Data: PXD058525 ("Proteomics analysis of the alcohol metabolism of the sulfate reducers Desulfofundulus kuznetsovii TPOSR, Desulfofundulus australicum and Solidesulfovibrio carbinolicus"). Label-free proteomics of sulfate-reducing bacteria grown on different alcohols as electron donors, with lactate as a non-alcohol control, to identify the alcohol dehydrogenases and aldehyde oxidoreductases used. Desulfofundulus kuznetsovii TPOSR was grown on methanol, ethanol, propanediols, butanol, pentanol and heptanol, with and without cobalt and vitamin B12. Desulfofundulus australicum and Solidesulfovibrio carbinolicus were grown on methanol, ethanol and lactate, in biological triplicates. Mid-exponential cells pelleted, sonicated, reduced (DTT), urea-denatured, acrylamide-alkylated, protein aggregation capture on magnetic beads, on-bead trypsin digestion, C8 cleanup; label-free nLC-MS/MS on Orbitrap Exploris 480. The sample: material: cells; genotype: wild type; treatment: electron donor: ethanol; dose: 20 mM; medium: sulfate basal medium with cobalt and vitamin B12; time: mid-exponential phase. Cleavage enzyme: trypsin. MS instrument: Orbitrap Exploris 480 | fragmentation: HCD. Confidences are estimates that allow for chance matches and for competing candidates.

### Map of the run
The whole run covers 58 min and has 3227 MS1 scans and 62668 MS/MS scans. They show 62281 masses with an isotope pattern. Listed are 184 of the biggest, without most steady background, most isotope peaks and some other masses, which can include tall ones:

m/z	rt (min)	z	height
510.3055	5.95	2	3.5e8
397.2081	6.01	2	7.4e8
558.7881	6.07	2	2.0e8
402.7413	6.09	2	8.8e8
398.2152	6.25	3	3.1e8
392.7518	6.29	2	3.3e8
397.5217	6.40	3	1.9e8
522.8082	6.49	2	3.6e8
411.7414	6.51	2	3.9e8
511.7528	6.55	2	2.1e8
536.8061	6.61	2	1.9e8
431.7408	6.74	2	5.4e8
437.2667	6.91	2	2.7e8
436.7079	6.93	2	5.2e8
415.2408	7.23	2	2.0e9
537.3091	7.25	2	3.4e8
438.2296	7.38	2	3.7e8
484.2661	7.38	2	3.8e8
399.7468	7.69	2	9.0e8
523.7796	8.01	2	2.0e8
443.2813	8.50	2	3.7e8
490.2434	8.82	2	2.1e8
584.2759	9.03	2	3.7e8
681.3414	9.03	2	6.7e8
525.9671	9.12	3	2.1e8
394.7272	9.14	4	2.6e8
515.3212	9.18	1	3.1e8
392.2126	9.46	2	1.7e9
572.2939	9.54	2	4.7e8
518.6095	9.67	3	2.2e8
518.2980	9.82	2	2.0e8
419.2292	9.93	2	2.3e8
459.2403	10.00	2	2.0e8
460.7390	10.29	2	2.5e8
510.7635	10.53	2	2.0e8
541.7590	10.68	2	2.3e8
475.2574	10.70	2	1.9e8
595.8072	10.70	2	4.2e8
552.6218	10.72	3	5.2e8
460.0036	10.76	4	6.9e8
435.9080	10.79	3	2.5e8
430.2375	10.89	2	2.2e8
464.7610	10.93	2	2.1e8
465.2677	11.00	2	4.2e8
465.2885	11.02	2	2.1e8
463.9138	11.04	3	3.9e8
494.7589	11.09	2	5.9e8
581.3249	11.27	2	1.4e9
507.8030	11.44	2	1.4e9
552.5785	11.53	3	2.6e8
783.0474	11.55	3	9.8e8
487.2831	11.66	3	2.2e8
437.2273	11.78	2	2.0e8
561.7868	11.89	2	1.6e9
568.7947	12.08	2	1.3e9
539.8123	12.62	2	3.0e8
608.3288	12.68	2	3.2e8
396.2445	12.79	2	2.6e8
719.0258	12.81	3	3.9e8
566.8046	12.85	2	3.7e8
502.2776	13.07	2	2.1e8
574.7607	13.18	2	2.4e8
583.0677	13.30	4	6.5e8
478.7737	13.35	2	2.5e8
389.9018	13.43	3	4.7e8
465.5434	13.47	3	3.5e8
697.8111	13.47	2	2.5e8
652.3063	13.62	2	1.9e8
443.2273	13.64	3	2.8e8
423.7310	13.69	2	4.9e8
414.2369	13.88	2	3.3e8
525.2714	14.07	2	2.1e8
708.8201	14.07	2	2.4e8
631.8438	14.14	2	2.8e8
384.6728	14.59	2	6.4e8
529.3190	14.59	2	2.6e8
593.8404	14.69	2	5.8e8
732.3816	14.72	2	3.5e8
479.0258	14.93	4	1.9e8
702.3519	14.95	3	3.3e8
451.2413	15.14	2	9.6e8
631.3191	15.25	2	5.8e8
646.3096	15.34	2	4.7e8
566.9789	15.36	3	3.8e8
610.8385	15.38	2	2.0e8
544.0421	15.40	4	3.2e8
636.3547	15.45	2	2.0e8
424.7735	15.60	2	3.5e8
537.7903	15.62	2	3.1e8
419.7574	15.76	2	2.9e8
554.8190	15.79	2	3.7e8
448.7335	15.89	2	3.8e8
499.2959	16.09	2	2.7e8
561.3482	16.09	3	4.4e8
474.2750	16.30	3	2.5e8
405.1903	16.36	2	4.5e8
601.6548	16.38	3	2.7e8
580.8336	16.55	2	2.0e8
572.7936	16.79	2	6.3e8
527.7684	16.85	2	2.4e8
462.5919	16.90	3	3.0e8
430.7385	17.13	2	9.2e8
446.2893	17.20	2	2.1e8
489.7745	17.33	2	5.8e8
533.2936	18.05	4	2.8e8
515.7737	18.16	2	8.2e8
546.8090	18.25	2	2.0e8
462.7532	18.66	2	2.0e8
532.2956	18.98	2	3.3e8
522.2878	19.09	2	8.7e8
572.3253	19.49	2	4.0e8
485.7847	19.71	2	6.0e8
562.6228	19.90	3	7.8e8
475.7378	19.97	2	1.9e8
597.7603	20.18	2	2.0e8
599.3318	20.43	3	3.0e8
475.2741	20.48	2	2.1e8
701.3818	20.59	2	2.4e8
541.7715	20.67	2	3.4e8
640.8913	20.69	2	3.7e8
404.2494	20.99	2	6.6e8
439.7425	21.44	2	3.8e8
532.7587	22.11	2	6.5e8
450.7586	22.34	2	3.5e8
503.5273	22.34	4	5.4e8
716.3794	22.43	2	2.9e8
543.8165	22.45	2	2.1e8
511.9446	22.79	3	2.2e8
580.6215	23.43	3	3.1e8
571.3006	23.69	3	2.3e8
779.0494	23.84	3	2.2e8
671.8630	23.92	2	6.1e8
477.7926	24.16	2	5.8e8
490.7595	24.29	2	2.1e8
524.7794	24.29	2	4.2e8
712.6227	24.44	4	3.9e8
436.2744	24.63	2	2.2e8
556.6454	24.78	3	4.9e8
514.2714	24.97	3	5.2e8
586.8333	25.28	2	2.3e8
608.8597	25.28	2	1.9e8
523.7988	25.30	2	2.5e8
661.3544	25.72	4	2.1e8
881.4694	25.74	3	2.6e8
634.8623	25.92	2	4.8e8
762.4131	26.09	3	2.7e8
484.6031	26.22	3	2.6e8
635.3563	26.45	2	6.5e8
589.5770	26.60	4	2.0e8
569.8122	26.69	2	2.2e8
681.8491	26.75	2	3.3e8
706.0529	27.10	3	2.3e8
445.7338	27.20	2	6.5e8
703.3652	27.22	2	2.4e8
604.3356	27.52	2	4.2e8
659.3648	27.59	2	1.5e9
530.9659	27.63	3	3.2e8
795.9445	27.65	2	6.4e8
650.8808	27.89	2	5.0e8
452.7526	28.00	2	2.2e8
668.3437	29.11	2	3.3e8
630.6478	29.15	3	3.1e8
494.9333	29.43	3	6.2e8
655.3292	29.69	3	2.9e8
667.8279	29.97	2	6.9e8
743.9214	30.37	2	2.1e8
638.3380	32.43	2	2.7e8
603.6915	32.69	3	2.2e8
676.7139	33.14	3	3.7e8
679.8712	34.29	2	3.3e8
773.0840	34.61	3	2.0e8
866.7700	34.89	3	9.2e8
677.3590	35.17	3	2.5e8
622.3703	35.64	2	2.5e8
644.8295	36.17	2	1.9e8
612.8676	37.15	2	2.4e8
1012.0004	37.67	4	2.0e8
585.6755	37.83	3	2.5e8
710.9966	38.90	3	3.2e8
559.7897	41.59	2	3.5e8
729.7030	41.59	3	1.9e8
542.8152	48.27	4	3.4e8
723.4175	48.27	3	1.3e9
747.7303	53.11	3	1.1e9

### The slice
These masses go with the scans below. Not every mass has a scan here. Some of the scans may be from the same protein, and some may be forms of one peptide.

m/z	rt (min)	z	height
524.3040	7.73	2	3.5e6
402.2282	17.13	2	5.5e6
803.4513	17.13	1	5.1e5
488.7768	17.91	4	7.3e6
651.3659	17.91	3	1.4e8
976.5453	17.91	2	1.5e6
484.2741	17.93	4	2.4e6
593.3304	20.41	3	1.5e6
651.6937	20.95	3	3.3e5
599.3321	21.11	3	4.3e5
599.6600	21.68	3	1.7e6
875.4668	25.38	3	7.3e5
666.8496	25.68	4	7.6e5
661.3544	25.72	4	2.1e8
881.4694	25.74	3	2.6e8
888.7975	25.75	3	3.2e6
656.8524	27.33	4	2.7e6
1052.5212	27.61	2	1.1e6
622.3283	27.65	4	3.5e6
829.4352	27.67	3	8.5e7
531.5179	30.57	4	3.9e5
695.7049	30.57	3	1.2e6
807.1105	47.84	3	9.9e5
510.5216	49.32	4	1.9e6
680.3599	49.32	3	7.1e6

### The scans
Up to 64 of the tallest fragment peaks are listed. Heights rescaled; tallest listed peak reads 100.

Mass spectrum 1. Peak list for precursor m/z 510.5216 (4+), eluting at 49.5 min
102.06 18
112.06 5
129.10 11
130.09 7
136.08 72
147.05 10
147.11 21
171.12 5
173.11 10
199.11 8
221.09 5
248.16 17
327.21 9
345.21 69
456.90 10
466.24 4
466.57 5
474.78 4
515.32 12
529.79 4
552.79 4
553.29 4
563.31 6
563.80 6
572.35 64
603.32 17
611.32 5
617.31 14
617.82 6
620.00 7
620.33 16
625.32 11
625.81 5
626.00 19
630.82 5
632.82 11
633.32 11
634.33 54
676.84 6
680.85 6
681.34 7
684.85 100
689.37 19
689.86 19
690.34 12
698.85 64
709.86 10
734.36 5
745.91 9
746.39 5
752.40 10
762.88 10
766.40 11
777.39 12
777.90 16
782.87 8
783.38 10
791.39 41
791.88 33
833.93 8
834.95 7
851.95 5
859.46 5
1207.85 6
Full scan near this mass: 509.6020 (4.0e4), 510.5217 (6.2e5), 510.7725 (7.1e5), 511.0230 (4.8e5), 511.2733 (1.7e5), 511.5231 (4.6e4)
Leading candidate: YGTNILINILNEAGGLPTK + a calcium ion in place of two protons (+37.947 Da) (site open)
Probability correct: 90%
Alternative assignments: -
Source protein: Aldehyde ferredoxin oxidoreductase (C3Y92_00790, A0A4V0YQC8, Solidesulfovibrio carbinolicus)
Labelled peaks: immonium Y 136.08, y3 345.21, y6 572.35, y1 147.11, y13^2 689.37, y2 248.16, y5 515.32, y12^2 iso1 633.32, y12^2 632.82, y1-18 129.10, y3^2 173.11, y3-18 327.21, y14^2 745.91, y1-17 130.09, y13-17^2 680.85, b2 221.09, y16^2 859.46

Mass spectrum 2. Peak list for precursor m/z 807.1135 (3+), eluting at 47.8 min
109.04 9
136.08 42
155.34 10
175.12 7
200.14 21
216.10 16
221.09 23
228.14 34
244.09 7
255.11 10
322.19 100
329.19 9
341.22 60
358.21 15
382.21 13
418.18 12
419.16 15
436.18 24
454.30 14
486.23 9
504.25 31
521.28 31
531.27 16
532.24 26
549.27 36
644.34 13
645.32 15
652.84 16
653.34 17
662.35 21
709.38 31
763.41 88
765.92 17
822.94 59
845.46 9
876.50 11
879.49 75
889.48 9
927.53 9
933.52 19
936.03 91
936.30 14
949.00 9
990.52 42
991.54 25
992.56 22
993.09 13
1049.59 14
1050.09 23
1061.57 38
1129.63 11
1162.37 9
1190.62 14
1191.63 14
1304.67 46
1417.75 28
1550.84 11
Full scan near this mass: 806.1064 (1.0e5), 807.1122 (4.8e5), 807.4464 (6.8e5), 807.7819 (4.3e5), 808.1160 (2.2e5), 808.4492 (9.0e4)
Compared with scan 1, the neutral mass is about 380.26 Da heavier. Shared peaks include scan 1's b2. Moved by the same mass, divided by the ion's charge: scan 1's y12^2 to 822.94 (y15^2 here), y13^2 to 879.49 (y16^2 here), y14^2 to 936.03 (y17^2 here), y16^2 to 1049.59 (y19^2 here).
Leading candidate: YGTNILINILNEAGGLPTKN[Deamidated]FR
Probability correct: 98%
Alternative assignments: -
Source protein: Aldehyde ferredoxin oxidoreductase (C3Y92_00790, A0A4V0YQC8, Solidesulfovibrio carbinolicus)
Labelled peaks: y2 322.19, y17^2 936.03, y6 763.41, y16^2 879.49, internal-NIL 341.22, y15^2 822.94, y12 1304.67, y9 990.52, immonium Y 136.08, y10 1061.57, b5 549.27, internal-NI 228.14, y13^2 709.38, a5 521.28, y13 1417.75, b5-17 532.24, b4 436.18, y19^2 iso1 1050.09, b2 221.09, y18^2 992.56, b6 662.35, internal-NI-28 200.14, y8 933.52, y12^2 iso1 653.34, y14^2 765.92, b5-18 531.27, y12^2 652.84, internal-TN 216.10, b6-17 645.32, b4-17 419.16, y11 iso1 1191.63, internal-NILI 454.30, y19^2 1049.59, y11 1190.62, y6^2 382.21, b6-18 644.34, b4-18 418.18, y7 876.50, b8 889.48, internal-NE 244.09, y1 175.12

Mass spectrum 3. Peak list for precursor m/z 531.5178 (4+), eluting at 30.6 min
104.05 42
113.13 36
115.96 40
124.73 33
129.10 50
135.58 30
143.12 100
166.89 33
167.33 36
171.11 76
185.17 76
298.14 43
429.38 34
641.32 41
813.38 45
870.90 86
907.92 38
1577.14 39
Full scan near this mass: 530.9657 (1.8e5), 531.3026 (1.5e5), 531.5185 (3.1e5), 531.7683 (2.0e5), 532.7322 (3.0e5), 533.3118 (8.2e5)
Leading candidate: none found

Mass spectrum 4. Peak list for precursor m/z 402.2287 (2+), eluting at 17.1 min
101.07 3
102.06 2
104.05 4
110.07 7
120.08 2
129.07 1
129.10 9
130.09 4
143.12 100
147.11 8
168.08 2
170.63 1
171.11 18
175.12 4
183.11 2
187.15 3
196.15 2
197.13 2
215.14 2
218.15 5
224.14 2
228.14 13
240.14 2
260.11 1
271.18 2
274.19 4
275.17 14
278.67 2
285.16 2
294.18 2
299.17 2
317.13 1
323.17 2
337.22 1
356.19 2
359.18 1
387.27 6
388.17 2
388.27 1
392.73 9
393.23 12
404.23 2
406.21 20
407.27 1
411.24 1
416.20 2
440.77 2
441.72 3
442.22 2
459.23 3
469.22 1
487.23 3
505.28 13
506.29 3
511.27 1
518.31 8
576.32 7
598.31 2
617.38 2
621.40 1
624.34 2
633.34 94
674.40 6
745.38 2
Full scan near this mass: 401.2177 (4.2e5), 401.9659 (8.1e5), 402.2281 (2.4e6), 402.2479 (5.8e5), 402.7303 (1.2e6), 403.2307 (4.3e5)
Leading candidate: GLGAVMGAK
Probability correct: 99%
Alternative assignments: -
Source protein: Aldehyde ferredoxin oxidoreductase (C3Y92_00790, A0A4V0YQC8, Solidesulfovibrio carbinolicus)
Labelled peaks: a2 143.12, y7 633.34, y4 406.21, b2 171.11, y3 275.17, b3 228.14, y5 505.28, y1-18 129.10, y1 147.11, y6 576.32, y2 218.15, y1-17 130.09, immonium M 104.05, internal-GA-28 101.07, a4 271.18, b4 299.17, internal-GAVM 359.18, b6-18 511.27, internal-GA 129.07, internal-MGA 260.11

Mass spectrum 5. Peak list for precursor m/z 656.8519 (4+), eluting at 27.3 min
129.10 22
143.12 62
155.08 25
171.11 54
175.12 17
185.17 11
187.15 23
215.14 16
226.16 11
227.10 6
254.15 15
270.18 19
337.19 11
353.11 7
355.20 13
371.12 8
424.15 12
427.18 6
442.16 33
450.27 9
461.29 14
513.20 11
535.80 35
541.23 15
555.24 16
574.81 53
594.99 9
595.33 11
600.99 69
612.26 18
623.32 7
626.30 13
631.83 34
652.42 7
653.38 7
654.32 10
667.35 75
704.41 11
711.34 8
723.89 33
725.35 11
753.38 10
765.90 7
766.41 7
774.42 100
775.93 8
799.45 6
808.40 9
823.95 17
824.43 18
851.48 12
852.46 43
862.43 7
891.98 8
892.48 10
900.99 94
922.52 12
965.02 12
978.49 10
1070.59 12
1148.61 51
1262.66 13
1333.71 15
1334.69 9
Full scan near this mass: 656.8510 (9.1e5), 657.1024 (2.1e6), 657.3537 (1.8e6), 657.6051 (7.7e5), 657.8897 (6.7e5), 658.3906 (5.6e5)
Leading candidate: AVVIDDT[Dehydrated]GAPGVTIANPEAFKDASKR
Probability correct: 35%
Alternative assignments: AVVID[Dehydrated]DTGAPGVTIANPEAFKDASKR (confidence 25%); AVVIDD[Dehydrated]TGAPGVTIANPEAFKDASKR (confidence 25%)
The fragments leave the site open.
Source protein: Aldehyde ferredoxin oxidoreductase (C3Y92_00790, A0A4V0YQC8, Solidesulfovibrio carbinolicus)
Labelled peaks, assuming the first: y14^2 774.42, y17^2 900.99, y12^2 667.35, y17^3 600.99, a2 143.12, b2 171.11, y10^2 574.81, y10 1148.61, y16^2 852.46, y11^2 631.83, y13^2 723.89, internal-PG 155.08, internal-TI-28 187.15, b3 270.18, y15^2 823.95, y1 175.12, internal-TI 215.14, internal-PGV 254.15, y4 461.29, internal-PGVT 355.20, y11 1262.66, y8 922.52, y19^2 965.02, y7 851.48, y6 704.41, b8 753.38, y17-17^2 892.48, b11 978.49, y17-18^2 891.98, internal-DDT[Dehydrated]G 371.12, y11-17^2 623.32, y14-17^2 765.90, internal-IDDT[Dehydrated] 427.18, internal-PE 227.10

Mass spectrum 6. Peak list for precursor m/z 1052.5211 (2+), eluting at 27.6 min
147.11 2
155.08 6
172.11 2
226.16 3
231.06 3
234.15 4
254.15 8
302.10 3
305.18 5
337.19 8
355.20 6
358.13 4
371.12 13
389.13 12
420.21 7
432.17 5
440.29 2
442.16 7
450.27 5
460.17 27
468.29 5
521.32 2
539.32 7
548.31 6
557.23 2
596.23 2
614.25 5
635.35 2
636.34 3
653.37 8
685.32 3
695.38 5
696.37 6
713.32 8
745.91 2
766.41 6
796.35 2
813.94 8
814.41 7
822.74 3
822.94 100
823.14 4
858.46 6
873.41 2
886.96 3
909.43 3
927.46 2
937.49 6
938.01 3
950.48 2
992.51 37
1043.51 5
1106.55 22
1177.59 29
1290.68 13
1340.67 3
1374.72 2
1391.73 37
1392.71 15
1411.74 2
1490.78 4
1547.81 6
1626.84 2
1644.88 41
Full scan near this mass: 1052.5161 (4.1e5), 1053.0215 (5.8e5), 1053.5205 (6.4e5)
Leading candidate: DDTGAPGVTIANPEAFKDASK
Probability correct: 99%
Alternative assignments: -
Source protein: Aldehyde ferredoxin oxidoreductase (C3Y92_00790, A0A4V0YQC8, Solidesulfovibrio carbinolicus)
Labelled peaks: y16^2 822.94, y16 1644.88, y9 992.51, y13 1391.73, y11 1177.59, b5 460.17, y10 1106.55, y12 1290.68, b4-18 371.12, b4 389.13, b8 713.32, internal-PGV 254.15, y16-18^2 813.94, b5-18 442.16, internal-PGVTIA 539.32, y4 420.21, y17^2 858.46, internal-PGVT 355.20, y7 766.41, y19^2 937.49, internal-PG 155.08, y5 548.31, y13^2 696.37, y15 1547.81, b7 614.25, a5 432.17, precursor-18^2 1043.51, y3 305.18, y6 695.38, internal-PGVTI 468.29, y14 1490.78, y2 234.15, b2 231.06, y18^2 886.96, a8 685.32, b10-18 909.43, y13-17 1374.72, b6 557.23, y1 147.11, b9-18 796.35, y14^2 745.91, b10 927.46

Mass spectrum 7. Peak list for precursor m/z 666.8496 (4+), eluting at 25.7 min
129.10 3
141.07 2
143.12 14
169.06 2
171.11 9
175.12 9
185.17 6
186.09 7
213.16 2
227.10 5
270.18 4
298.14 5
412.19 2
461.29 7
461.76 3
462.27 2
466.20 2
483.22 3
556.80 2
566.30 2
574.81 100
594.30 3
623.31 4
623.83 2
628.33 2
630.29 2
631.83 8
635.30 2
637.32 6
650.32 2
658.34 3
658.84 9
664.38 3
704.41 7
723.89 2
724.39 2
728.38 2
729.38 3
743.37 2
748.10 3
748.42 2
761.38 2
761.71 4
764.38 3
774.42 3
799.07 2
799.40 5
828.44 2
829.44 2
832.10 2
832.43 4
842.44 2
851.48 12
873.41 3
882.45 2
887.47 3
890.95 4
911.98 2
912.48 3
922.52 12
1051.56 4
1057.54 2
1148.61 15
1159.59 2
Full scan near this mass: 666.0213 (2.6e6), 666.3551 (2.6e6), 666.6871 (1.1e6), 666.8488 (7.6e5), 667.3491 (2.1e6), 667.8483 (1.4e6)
Leading candidate: AVVIDDTGAPGVTIANPEAFKDASKR with a sodium ion in place of a proton (+21.982 Da); the site is not settled
Probability correct: 90%
Alternative assignments: -
Source protein: Aldehyde ferredoxin oxidoreductase (C3Y92_00790, A0A4V0YQC8, Solidesulfovibrio carbinolicus)
Labelled peaks: y10^2 574.81, y10 1148.61, a2 143.12, y8 922.52, y7 851.48, b2 171.11, y12-17^2 658.84, y1 175.12, y11^2 631.83, y6 704.41, y4 461.29, internal-AN 186.09, internal-VI-28 185.17, internal-PE 227.10, internal-PEA 298.14, b3 270.18, y22^3 iso1 761.71, y24^3 iso1 832.43, y9 1051.56, y11-17^2 623.31, y14^2 774.42, y8^2 461.76, y12-18^2 658.34, y22^3 761.38, b6 635.30, y10-17^2 566.30, internal-ANPE 412.19, y13^2 iso1 724.39, internal-VI 213.16, y23^3 799.07, y13^2 723.89, y24^3 832.10

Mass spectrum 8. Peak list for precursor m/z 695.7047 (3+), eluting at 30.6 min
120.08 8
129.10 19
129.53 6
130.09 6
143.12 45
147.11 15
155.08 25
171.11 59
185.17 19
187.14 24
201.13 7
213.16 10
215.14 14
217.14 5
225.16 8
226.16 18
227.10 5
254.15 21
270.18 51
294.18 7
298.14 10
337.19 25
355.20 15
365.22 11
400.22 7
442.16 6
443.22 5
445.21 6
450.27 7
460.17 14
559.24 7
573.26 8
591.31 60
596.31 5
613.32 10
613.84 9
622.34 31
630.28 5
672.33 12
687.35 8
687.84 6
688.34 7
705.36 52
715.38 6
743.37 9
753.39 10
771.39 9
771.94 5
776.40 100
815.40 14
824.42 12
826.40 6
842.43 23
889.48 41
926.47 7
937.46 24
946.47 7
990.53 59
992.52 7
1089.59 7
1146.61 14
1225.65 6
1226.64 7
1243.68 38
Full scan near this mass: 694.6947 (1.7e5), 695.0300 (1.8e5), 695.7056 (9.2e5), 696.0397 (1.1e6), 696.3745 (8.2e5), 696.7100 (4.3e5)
Leading candidate: AVVIDDTGAPGVTIANPEAFK
Probability correct: 99%
Alternative assignments: -
Source protein: Aldehyde ferredoxin oxidoreductase (C3Y92_00790, A0A4V0YQC8, Solidesulfovibrio carbinolicus)
Labelled peaks: y7 776.40, y5 591.31, b2 171.11, y9 990.53, y6 705.36, b3 270.18, a2 143.12, y8 889.48, y12 1243.68, y12^2 622.34, internal-PG 155.08, internal-TI-28 187.14, b9 842.43, internal-PGV 254.15, internal-VI-28 185.17, y1-18 129.10, y1 147.11, internal-PGVT 355.20, internal-TI 215.14, y11 1146.61, b9-18 824.42, y3 365.22, b6 613.32, internal-VI 213.16, internal-PEA 298.14, b8-18 753.39, b8 771.39, immonium F 120.08, y6-18 687.35, y2 294.18, y12-17 1226.64, internal-VT 201.13, y6-17 688.34, internal-TIAN 400.22, y1-17 130.09, internal-PEAF 445.21, internal-PE 227.10

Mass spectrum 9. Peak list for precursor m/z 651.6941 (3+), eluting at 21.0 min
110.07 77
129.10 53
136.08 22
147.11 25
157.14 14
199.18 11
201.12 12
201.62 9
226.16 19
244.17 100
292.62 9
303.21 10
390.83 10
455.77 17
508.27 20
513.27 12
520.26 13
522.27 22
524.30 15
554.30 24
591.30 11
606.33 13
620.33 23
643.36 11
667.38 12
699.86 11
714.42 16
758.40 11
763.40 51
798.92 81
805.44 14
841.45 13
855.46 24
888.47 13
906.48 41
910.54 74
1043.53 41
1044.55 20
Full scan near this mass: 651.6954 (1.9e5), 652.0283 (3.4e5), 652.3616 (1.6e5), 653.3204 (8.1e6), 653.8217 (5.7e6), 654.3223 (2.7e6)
Leading candidate: RFTN[Deamidated]ALTTHPVTGQALPK
Probability correct: 95%
Alternative assignments: -
Source protein: Aldehyde ferredoxin oxidoreductase (C3Y92_00790, A0A4V0YQC8, Solidesulfovibrio carbinolicus)
Labelled peaks: y2 244.17, b15^2 798.92, immonium H 110.07, y9 910.54, y1-18 129.10, b14^2 763.40, b8 906.48, b9 1043.53, y1 147.11, internal-PVTGQA 554.30, b16^2 855.46, b11^2 620.33, b9^2 522.27, y2-18 226.16, y9^2 455.77, y7 714.42, y10^2 524.30, b7 805.44, b4 520.26, b8-18 888.47, b9-18^2 513.27, internal-VT 201.12, b5 591.30

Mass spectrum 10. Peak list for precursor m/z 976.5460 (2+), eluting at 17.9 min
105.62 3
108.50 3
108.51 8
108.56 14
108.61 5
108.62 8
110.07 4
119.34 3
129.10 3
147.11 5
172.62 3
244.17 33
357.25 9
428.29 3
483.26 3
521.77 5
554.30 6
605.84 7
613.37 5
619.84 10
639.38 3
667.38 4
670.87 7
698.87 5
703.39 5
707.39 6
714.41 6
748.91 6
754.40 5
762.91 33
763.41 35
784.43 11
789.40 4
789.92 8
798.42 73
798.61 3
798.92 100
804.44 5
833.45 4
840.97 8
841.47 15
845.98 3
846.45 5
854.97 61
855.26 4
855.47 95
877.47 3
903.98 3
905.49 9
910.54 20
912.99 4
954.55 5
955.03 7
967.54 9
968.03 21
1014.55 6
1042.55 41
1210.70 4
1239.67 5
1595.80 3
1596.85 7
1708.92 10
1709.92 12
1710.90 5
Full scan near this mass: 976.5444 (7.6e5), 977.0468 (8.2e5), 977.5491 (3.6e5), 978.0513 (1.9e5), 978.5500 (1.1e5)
Against scan 9, the neutral mass is about 0.98 Da lighter. Shared peaks include that scan's y1, y2, y7 and y9. Moved by the same mass, divided by the ion's charge: that scan's b7 to 804.44, b8 to 905.49, b9 to 1042.55, b9^2 to 521.77, b11^2 to 619.84.
Leading candidate: RFTNALTTHPVTGQALPK
Probability correct: 99%
Alternative assignments: -
Source protein: Aldehyde ferredoxin oxidoreductase (C3Y92_00790, A0A4V0YQC8, Solidesulfovibrio carbinolicus)
Labelled peaks: b15^2 iso1 798.92, b16^2 iso1 855.47, b15^2 798.42, b16^2 854.97, b9 1042.55, b14^2 iso1 763.41, b14^2 762.91, y2 244.17, precursor-17^2 968.03, y9 910.54, b16 iso1 1709.92, b16 1708.92, b11^2 619.84, precursor-18^2 967.54, y3 357.25, b8 905.49, b15-17^2 789.92, internal-PVTGQA 554.30, a9 1014.55, y7 714.41, b9^2 521.77, b7 804.44, b6 703.39, y1 147.11, b16-17^2 846.45, b14-17^2 754.40, b13^2 698.87, y6 613.37, immonium H 110.07, b15-18^2 789.40, y1-18 129.10, internal-PVTGQ 483.26, y4 428.29

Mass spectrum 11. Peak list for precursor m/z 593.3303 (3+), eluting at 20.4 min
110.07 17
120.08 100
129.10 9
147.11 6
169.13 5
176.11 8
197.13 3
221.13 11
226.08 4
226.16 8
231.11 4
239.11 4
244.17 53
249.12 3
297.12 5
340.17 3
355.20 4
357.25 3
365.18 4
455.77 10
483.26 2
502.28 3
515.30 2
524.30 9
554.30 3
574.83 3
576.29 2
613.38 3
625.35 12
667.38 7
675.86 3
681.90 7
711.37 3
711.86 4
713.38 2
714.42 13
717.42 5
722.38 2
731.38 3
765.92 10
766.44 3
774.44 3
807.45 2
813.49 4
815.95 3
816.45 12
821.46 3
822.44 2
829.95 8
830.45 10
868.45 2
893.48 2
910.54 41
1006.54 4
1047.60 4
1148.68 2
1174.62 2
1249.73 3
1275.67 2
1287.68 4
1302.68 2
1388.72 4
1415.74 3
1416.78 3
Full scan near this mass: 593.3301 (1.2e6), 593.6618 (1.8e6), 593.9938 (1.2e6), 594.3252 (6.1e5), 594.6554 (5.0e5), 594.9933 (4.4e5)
Against scan 10, this peptide measures about 174.11 Da lighter. Recurring here: that scan's y1, y2, y3, y6, y7 and y9. Shifted by that mass, divided by the ion's charge: scan 10's b8 to 731.38 (b7 here), b14^2 to 675.86 (b13^2 here), b15^2 to 711.37 (b14^2 here).
Leading candidate: FT[Dehydrated]NALTTHPVTGQALPK
Probability correct: 90%
Alternative assignments: -
Source protein: Aldehyde ferredoxin oxidoreductase (C3Y92_00790, A0A4V0YQC8, Solidesulfovibrio carbinolicus)
Labelled peaks: immonium F 120.08, y2 244.17, y9 910.54, immonium H 110.07, y7 714.42, y12^2 625.35, b16^2 816.45, y9^2 455.77, y15-17^2 765.92, y1-18 129.10, y10^2 524.30, y2-18 226.16, y13^2 681.90, y1 147.11, y14^2 717.42, internal-PV-28 169.13, b2 231.11, y10 1047.60, y8 813.49, internal-PVTG 355.20, internal-TH 239.11, y3 357.25, y16^2 815.95, y15^2 774.44, b14^2 711.37, y14-17 1416.78, y6 613.38, b13^2 675.86, internal-TTH 340.17, b7 731.38, internal-PV 197.13, y11^2 574.83, y16-17^2 807.45, y10-18^2 515.30

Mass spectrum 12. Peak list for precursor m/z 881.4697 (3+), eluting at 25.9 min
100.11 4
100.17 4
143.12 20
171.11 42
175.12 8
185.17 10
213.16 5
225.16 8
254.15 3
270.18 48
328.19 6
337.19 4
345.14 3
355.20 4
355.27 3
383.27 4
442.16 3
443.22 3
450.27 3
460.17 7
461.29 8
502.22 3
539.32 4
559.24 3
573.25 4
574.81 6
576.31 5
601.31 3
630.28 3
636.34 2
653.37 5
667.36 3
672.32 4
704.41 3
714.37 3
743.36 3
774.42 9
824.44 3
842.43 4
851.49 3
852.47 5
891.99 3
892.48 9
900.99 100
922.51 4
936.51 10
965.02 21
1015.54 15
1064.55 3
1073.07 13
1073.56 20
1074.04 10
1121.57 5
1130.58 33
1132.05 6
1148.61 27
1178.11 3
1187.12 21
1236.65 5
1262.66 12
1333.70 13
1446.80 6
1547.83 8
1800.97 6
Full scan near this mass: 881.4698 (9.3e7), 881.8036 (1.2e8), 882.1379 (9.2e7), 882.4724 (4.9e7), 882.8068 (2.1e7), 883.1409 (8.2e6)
Against scan 7, this peptide measures about 21.98 Da lighter. Recurring here: that scan's y1, y4, y6, y7, y8, y10, y10^2 and y14^2.
Leading candidate: AVVIDDTGAPGVTIANPEAFKDASKR
Probability correct: 99%
Alternative assignments: -
Source protein: Aldehyde ferredoxin oxidoreductase (C3Y92_00790, A0A4V0YQC8, Solidesulfovibrio carbinolicus)
Labelled peaks: y17^2 900.99, b3 270.18, b2 171.11, y22^2 1130.58, y10 1148.61, y19^2 965.02, y23^2 1187.12, a2 143.12, y20^2 1015.54, y12 1333.70, y11 1262.66, y18^2 936.51, internal-VI-28 185.17, y14^2 774.42, y17-17^2 892.48, y4 461.29, y1 175.12, y14 1547.83, internal-VID 328.19, y17 1800.97, y10^2 574.81, y24^2 1236.65, y5 576.31, internal-VI 213.16, y16^2 852.47, y22-18^2 1121.57, b4 383.27, internal-PGVT 355.20, y8 922.51, b9 842.43, internal-PGVTIA 539.32, y7 851.49, a4 355.27, b7 714.37, y17-18^2 891.99, y6 704.41, y21-17^2 1064.55, internal-PGV 254.15, y12^2 667.36, y23-18^2 1178.11, internal-DTGA 345.14, internal-VIDD 443.22

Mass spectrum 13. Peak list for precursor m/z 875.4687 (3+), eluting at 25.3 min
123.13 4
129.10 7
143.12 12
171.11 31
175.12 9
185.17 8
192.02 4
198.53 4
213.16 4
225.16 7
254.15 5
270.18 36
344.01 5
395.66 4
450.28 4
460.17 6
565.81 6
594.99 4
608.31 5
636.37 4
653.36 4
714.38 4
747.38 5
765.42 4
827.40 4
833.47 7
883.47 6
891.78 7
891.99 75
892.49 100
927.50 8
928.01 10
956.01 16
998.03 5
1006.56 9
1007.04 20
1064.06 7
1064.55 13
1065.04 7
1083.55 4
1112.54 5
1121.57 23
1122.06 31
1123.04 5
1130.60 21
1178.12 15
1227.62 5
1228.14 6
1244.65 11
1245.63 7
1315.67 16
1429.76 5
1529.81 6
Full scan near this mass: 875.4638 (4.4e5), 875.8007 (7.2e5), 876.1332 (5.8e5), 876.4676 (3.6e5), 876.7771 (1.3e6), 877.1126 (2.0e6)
Leading candidate: AVVIDDTGAPGVTIANPEAFKD[Dehydrated]ASKR
Probability correct: 45%
Alternative assignments: AVVIDDTGAPGVTIANPEAFKDAS[Dehydrated]KR (confidence 35%)
The fragments leave the site open.
Source protein: Aldehyde ferredoxin oxidoreductase (C3Y92_00790, A0A4V0YQC8, Solidesulfovibrio carbinolicus)
Labelled peaks, assuming the first: y17^2 iso1 892.49, y17^2 891.99, b3 270.18, b2 171.11, y22^2 1121.57, y10 1130.60, y19^2 956.01, y12 1315.67, y23^2 1178.12, y21^2 iso1 1064.55, a2 143.12, y11 1244.65, y18^2 iso1 928.01, y1 175.12, y20^2 1006.56, internal-VI-28 185.17, y18^2 927.50, y21^2 1064.06, y7 833.47, y14 1529.81, y10^2 565.81, y17-17^2 883.47, internal-PGV 254.15, y24^2 1227.62, y20-17^2 998.03, y22-18^2 1112.54, internal-VI 213.16, y14^2 765.42, b7 714.38

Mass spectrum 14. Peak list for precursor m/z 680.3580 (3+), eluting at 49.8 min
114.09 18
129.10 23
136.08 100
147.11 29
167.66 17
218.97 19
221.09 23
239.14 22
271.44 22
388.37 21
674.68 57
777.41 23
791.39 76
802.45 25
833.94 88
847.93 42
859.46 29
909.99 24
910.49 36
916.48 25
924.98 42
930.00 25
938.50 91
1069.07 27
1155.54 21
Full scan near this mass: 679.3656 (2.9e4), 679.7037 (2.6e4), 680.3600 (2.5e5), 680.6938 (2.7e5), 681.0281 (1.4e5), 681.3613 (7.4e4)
Leading candidate: unidentified

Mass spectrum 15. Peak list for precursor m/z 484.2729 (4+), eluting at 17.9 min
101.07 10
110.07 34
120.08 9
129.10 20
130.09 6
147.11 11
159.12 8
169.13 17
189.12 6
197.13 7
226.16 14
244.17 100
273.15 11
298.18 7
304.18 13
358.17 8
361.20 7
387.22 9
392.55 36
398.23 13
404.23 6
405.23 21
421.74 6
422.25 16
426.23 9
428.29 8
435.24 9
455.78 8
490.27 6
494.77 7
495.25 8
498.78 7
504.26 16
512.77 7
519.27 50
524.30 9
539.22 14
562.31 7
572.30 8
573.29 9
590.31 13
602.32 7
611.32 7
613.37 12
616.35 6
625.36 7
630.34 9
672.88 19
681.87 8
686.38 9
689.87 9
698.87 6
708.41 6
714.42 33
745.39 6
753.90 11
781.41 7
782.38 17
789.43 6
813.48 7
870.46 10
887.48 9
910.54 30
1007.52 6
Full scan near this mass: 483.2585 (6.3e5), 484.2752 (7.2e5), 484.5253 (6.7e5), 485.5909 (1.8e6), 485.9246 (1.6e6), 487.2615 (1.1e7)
Leading candidate: RFTNALT[Dehydrated]THPVTGQALPK
Probability correct: 45%
Alternative assignments: RFTNALTT[Dehydrated]HPVTGQALPK (confidence 45%)
The fragments leave the site open.
Source protein: Aldehyde ferredoxin oxidoreductase (C3Y92_00790, A0A4V0YQC8, Solidesulfovibrio carbinolicus)
Labelled peaks, assuming the first: y2 244.17, b4 519.27, immonium H 110.07, y7 714.42, y9 910.54, b3 405.23, y1-18 129.10, y13^2 672.88, internal-LT[Dehydrated]-28 169.13, b9-17^2 504.26, y2-18 226.16, b2 304.18, b5 590.31, y6 613.37, y1 147.11, b14^2 753.90, immonium Q 101.07, b8-17 870.46, b3-18 387.22, b13^2 689.87, b5-17 573.29, b8-18^2 435.24, b8 887.48, y10^2 524.30, immonium F 120.08, b6-17 686.38, y4 428.29, b5-18 572.30, y9^2 455.78, internal-LT[Dehydrated]T 298.18, a5 562.31, b9^2 512.77, b11-17^2 602.32, internal-LT[Dehydrated] 197.13, y8 813.48, y1-17 130.09, y14^2 708.41, b9-17 1007.52, b15^2 789.43, b14-17^2 745.39, y12^2 616.35

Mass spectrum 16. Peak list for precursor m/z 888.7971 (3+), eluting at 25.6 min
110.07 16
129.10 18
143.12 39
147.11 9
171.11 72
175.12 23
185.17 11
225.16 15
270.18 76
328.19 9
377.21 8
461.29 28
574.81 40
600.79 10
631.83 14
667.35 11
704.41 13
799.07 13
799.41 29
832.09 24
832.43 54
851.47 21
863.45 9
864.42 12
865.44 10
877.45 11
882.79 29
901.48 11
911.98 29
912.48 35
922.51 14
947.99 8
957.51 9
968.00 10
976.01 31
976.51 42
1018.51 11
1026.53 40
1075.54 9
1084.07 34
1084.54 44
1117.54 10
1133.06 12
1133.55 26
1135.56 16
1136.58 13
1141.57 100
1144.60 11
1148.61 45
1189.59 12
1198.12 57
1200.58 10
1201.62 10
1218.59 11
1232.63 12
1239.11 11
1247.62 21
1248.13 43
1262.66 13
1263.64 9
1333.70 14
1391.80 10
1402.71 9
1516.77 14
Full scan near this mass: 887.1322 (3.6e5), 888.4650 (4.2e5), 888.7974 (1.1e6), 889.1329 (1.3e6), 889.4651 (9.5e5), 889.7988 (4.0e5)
Same neutral mass and time as scan 7, whose y6, y7, y8, y10, y10^2, y11^2, y23^3 and y24^3 are here too. So this is probably the same peptide, though this scan can't settle it alone.
Leading candidate: no reliable match

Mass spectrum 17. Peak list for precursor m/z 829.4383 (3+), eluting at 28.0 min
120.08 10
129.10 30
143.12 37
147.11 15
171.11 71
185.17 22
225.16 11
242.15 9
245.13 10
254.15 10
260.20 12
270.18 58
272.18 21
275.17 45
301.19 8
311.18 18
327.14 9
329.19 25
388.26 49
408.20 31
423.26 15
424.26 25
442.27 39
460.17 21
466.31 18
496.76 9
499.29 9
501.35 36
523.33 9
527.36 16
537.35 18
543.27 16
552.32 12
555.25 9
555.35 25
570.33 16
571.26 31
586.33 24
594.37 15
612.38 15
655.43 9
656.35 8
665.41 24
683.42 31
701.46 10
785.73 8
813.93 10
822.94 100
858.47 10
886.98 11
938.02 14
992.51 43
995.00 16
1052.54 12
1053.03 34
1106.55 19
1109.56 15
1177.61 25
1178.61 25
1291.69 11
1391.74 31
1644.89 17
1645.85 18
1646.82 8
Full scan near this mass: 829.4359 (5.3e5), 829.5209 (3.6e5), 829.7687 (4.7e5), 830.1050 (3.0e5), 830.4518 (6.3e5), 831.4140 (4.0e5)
Relative to scan 12, the neutral mass is about 156.09 Da lighter. The peaks in common include scan 12's b2 and b3. Moved by the same mass, divided by the ion's charge: that scan's y10 to 992.51 (y9 here), y10^2 to 496.76 (y9^2 here), y11 to 1106.55 (y10 here), y12 to 1177.61 (y11 here), y14 to 1391.74 (y13 here).
Leading candidate: AVVIDDTGAPGVTIANPEAFKDASK
Probability correct: 90%
Alternative assignments: -
Source protein: Aldehyde ferredoxin oxidoreductase (C3Y92_00790, A0A4V0YQC8, Solidesulfovibrio carbinolicus)
Labelled peaks: y16^2 822.94, b2 171.11, b3 270.18, y9 992.51, a2 143.12, y13 1391.74, y1-18 129.10, b13-18 1178.61, y11 1177.61, y10 1106.55, y16 1644.89, y20^2 995.00, y1 147.11, y21^2 1052.54, y18^2 886.98, b14-18 1291.69, y16-18^2 813.93, immonium F 120.08, y17^2 858.47, internal-PGV 254.15, y9^2 496.76

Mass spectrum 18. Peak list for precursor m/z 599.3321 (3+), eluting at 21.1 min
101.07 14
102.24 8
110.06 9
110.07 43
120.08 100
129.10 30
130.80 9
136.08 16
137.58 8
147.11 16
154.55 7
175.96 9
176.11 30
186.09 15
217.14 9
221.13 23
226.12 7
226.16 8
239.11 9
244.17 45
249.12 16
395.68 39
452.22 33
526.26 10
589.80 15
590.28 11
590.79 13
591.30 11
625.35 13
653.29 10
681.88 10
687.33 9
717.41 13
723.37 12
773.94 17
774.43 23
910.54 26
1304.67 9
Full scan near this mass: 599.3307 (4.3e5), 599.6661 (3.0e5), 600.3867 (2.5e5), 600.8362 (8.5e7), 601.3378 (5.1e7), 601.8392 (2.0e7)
Against scan 11, the neutral mass is about 18.01 Da heavier. Shared peaks include that scan's y1, y2, y9, y12^2, y14^2 and y15^2. Shifted by that mass: that scan's b2 to 249.12.
Leading candidate: FTNALTTHPVTGQALPK
Probability correct: 90%
Alternative assignments: -
Source protein: Aldehyde ferredoxin oxidoreductase (C3Y92_00790, A0A4V0YQC8, Solidesulfovibrio carbinolicus)
Labelled peaks: immonium F 120.08, y2 244.17, immonium H 110.07, y1-18 129.10, y9 910.54, y15^2 774.43, a2 221.13, b2 249.12, y1 147.11, internal-NA 186.09, immonium Q 101.07, y14^2 717.41, y12^2 625.35, internal-TH 239.11, y2-18 226.16

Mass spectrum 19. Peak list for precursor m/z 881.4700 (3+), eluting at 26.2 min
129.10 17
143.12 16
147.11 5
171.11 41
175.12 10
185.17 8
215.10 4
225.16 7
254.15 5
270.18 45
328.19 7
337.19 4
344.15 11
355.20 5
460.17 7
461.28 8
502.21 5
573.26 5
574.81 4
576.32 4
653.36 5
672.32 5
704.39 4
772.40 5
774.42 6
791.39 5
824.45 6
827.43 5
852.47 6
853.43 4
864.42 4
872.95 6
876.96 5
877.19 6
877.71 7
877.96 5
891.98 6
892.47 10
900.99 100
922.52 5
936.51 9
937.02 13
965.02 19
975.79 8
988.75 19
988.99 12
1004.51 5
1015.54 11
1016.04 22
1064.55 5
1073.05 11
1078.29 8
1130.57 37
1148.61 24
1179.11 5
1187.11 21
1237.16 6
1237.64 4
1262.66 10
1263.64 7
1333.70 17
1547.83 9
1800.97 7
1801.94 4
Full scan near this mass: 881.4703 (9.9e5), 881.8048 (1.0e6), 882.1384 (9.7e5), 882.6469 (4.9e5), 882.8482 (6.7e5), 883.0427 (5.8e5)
Same precursor as scan 12 and at about the same time. The peaks in common include scan 12's y16^2, y17, y17^2, y18^2, y19^2, y20^2, y22^2 and y23^2.
Leading candidate: AVVIDDTGAPGVTIANPEAFKDASKR
Probability correct: 99%
Alternative assignments: -
Source protein: Aldehyde ferredoxin oxidoreductase (C3Y92_00790, A0A4V0YQC8, Solidesulfovibrio carbinolicus)
Labelled peaks: y17^2 900.99, b3 270.18, b2 171.11, y22^2 1130.57, y10 1148.61, y20^2 iso1 1016.04, y23^2 1187.11, y19^2 965.02, y12 1333.70, a2 143.12, y18^2 iso1 937.02, y20^2 1015.54, y21^2 1073.05, internal-IDD 344.15, y17-17^2 892.47, y11 1262.66, y1 175.12, y18^2 936.51, y14 1547.83, y4 461.28, internal-VID 328.19, y17 1800.97, y14^2 774.42, y16^2 852.47, y17-18^2 891.98, y21-17^2 1064.55, internal-PGV 254.15, internal-PGVT 355.20, y8 922.52, y5 576.32, y10^2 574.81

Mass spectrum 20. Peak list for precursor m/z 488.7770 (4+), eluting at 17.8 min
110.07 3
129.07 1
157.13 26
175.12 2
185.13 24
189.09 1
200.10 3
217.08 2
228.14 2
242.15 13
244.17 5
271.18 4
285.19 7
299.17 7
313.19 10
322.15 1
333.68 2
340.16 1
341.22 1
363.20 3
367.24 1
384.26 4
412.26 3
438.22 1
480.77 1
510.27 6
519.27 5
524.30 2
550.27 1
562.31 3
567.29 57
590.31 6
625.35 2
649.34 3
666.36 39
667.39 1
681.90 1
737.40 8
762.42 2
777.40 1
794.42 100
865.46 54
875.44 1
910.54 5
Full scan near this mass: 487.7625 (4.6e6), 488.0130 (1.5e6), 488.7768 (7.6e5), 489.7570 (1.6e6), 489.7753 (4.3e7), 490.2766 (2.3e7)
Relative to scan 9, this peptide measures about 0.98 Da lighter. Recurring here: that scan's y2, y9 and y10^2. Shifted by that mass: that scan's b4 to 519.27, b5 to 590.31.
Leading candidate: RFTNALTTHPVTGQALPK
Probability correct: 90%
Alternative assignments: -
Source protein: Aldehyde ferredoxin oxidoreductase (C3Y92_00790, A0A4V0YQC8, Solidesulfovibrio carbinolicus)
Labelled peaks: b5 590.31, b4 519.27, y9 910.54, y2 244.17, a5 562.31, immonium H 110.07, y12^2 625.35, y10^2 524.30, y13^2 681.90
Probably co-isolated: IAGAVGFSTR (2+), giving y1 175.12, b2 185.13, b3 242.15, b4 313.19, y3 363.20, b5 412.26, y4 510.27, y5 567.29, y6 666.36, y7 737.40, y8 794.42, y9 865.46

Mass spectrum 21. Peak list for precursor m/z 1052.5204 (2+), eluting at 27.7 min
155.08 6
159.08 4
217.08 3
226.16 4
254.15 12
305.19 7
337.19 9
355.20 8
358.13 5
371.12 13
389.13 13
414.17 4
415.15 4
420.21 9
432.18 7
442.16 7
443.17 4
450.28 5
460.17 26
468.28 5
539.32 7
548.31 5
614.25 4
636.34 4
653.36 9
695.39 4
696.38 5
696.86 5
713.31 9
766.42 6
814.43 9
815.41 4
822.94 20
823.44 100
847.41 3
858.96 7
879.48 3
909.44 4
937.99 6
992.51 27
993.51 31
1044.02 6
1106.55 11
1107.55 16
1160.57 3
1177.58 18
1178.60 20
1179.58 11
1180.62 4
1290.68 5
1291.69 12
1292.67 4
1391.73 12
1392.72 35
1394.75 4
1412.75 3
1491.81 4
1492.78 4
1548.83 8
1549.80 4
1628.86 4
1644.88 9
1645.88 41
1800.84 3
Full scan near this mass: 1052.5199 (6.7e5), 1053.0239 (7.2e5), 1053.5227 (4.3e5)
The same precursor as scan 6 and at about the same time. Recurring here: that scan's y9, y10, y11, y12, y13, y13^2, y16 and y16^2.
Leading candidate: DDTGAPGVTIANPEAFKDASK
Probability correct: 99%
Alternative assignments: -
Source protein: Aldehyde ferredoxin oxidoreductase (C3Y92_00790, A0A4V0YQC8, Solidesulfovibrio carbinolicus)
Labelled peaks: y9 iso1 993.51, y9 992.51, b5 460.17, y16^2 822.94, y11 1177.58, b4 389.13, b4-18 371.12, y13 1391.73, internal-PGV 254.15, y10 1106.55, y16 1644.88, b8 713.31, y16-17^2 814.43, y4 420.21, internal-PGVT 355.20, b5-18 442.16, a5 432.18, internal-PGVTIA 539.32, y3 305.19, y7 766.42, precursor-17^2 1044.02, y5 548.31, internal-PGVTI 468.28, y12 1290.68, y13^2 696.38, b10-18 909.44, b7 614.25, y11-17 1160.57

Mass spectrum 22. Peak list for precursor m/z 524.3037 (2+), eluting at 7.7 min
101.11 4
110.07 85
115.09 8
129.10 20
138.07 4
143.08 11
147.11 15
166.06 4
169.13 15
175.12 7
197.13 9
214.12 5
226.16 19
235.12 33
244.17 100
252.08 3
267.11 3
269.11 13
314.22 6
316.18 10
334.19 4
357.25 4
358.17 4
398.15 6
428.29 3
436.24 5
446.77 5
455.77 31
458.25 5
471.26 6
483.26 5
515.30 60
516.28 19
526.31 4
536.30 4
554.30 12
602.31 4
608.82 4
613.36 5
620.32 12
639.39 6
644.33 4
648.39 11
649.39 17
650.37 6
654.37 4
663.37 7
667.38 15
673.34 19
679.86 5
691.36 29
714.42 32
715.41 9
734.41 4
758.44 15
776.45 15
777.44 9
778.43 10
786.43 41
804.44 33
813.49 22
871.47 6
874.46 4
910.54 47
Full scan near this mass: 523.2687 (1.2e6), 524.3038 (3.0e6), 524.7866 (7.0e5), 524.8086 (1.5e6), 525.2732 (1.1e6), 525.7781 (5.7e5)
Relative to scan 18, the neutral mass is about 748.38 Da lighter. The peaks in common include scan 18's y1, y2 and y9.
Leading candidate: HPVTGQALPK
Probability correct: 99%
Alternative assignments: -
Source protein: Aldehyde ferredoxin oxidoreductase (C3Y92_00790, A0A4V0YQC8, Solidesulfovibrio carbinolicus)
Labelled peaks: y2 244.17, immonium H 110.07, precursor-18^2 515.30, y9 910.54, b8-18 786.43, b8 804.44, b2 235.12, y7 714.42, y9^2 455.77, b7 691.36, y8 813.49, y1-18 129.10, y2-18 226.16, b7-18 673.34, a8 776.45, internal-PV-28 169.13, y1 147.11, b6 620.32, internal-PVTGQA 554.30, b3-18 316.18, internal-PV 197.13, a7 663.37, y6 613.36, y9-18^2 446.77, internal-PVTGQ 483.26, y3 357.25, immonium K 101.11, b3 334.19, internal-TGQA 358.17, b6-18 602.31, y4 428.29

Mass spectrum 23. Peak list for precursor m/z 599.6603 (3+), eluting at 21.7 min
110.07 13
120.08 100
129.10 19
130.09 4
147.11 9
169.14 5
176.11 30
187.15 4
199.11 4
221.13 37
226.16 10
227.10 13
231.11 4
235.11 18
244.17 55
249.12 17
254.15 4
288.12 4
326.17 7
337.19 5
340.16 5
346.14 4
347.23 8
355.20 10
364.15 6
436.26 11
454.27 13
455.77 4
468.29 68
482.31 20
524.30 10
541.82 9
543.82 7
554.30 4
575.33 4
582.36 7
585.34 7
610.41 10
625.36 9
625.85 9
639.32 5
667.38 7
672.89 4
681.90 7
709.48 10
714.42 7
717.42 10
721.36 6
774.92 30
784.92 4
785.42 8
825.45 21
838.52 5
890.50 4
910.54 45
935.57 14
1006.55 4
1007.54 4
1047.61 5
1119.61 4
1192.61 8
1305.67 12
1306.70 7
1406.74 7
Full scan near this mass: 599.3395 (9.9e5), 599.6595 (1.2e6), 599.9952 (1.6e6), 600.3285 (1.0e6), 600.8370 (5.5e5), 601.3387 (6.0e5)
Compared with scan 18, this peptide measures about 0.98 Da heavier. The peaks in common include that scan's b2, y1, y2, y9, y12^2 and y14^2. Shifted by that mass, divided by the ion's charge: scan 18's y15^2 to 774.92.
Leading candidate: FTN[Deamidated]ALTTHPVTGQALPK
Probability correct: 99%
Alternative assignments: -
Source protein: Aldehyde ferredoxin oxidoreductase (C3Y92_00790, A0A4V0YQC8, Solidesulfovibrio carbinolicus)
Labelled peaks: immonium F 120.08, y2 244.17, y9 910.54, a2 221.13, y15^2 774.92, y16^2 825.45, y1-18 129.10, b2 249.12, immonium H 110.07, internal-PVTG 355.20, y14^2 717.42, y10^2 524.30, y2-18 226.16, y12^2 625.36, y1 147.11, y13^2 681.90, y7 714.42, b3 364.15, y10 1047.61, internal-TTH 340.16, y9^2 455.77, b2-18 231.11, b3-18 346.14, internal-TN[Deamidated]A 288.12, y13-18^2 672.89, y1-17 130.09

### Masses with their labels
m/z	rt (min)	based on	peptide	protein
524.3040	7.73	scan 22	HPVTGQALPK	Aldehyde ferredoxin oxidoreductase (A0A4V0YQC8)
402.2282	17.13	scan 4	GLGAVMGAK	Aldehyde ferredoxin oxidoreductase (A0A4V0YQC8)
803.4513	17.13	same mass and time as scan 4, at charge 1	GLGAVMGAK	Aldehyde ferredoxin oxidoreductase (A0A4V0YQC8)
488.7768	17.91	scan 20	RFTNALTTHPVTGQALPK	Aldehyde ferredoxin oxidoreductase (A0A4V0YQC8)
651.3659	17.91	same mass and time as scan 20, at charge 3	RFTNALTTHPVTGQALPK	Aldehyde ferredoxin oxidoreductase (A0A4V0YQC8)
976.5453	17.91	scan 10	RFTNALTTHPVTGQALPK	Aldehyde ferredoxin oxidoreductase (A0A4V0YQC8)
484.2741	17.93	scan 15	RFTNALT[Dehydrated]THPVTGQALPK (site uncertain)	Aldehyde ferredoxin oxidoreductase (A0A4V0YQC8)
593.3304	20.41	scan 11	FT[Dehydrated]NALTTHPVTGQALPK	Aldehyde ferredoxin oxidoreductase (A0A4V0YQC8)
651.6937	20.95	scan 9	RFTN[Deamidated]ALTTHPVTGQALPK	Aldehyde ferredoxin oxidoreductase (A0A4V0YQC8)
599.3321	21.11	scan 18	FTNALTTHPVTGQALPK	Aldehyde ferredoxin oxidoreductase (A0A4V0YQC8)
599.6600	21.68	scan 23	FTN[Deamidated]ALTTHPVTGQALPK	Aldehyde ferredoxin oxidoreductase (A0A4V0YQC8)
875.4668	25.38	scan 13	AVVIDDTGAPGVTIANPEAFKD[Dehydrated]ASKR (site uncertain)	Aldehyde ferredoxin oxidoreductase (A0A4V0YQC8)
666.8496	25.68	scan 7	AVVIDDTGAPGVTIANPEAFKDASKR with a sodium ion in place of a proton (+21.982 Da) (unlocalised)	Aldehyde ferredoxin oxidoreductase (A0A4V0YQC8)
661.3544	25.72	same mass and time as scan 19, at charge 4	AVVIDDTGAPGVTIANPEAFKDASKR	Aldehyde ferredoxin oxidoreductase (A0A4V0YQC8)
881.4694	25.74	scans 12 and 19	AVVIDDTGAPGVTIANPEAFKDASKR	Aldehyde ferredoxin oxidoreductase (A0A4V0YQC8)
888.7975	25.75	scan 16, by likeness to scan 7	AVVIDDTGAPGVTIANPEAFKDASKR and a sodium ion in place of a proton (+21.982 Da), position not fixed by the fragments	Aldehyde ferredoxin oxidoreductase (A0A4V0YQC8)
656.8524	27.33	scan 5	AVVIDDT[Dehydrated]GAPGVTIANPEAFKDASKR (site uncertain)	Aldehyde ferredoxin oxidoreductase (A0A4V0YQC8)
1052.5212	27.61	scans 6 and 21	DDTGAPGVTIANPEAFKDASK	Aldehyde ferredoxin oxidoreductase (A0A4V0YQC8)
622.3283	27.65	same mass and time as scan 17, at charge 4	AVVIDDTGAPGVTIANPEAFKDASK	Aldehyde ferredoxin oxidoreductase (A0A4V0YQC8)
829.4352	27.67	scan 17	AVVIDDTGAPGVTIANPEAFKDASK	Aldehyde ferredoxin oxidoreductase (A0A4V0YQC8)
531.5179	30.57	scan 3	unknown	-
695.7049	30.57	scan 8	AVVIDDTGAPGVTIANPEAFK	Aldehyde ferredoxin oxidoreductase (A0A4V0YQC8)
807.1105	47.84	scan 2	YGTNILINILNEAGGLPTKN[Deamidated]FR	Aldehyde ferredoxin oxidoreductase (A0A4V0YQC8)
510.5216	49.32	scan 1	YGTNILINILNEAGGLPTK, carrying a calcium ion in place of two protons (+37.947 Da) at an undetermined site	Aldehyde ferredoxin oxidoreductase (A0A4V0YQC8)
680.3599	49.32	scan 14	unknown	-

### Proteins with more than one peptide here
- Scans 1, 2, 4, 5, 6, 7, 8, 9, 10, 11, 12, 13, 15, 17, 18, 19, 20, 21, 22 and 23: 10 peptides of Aldehyde ferredoxin oxidoreductase (C3Y92_00790, A0A4V0YQC8, Solidesulfovibrio carbinolicus). These scans cover residues 188-196 and 200-264 of its 575 residues.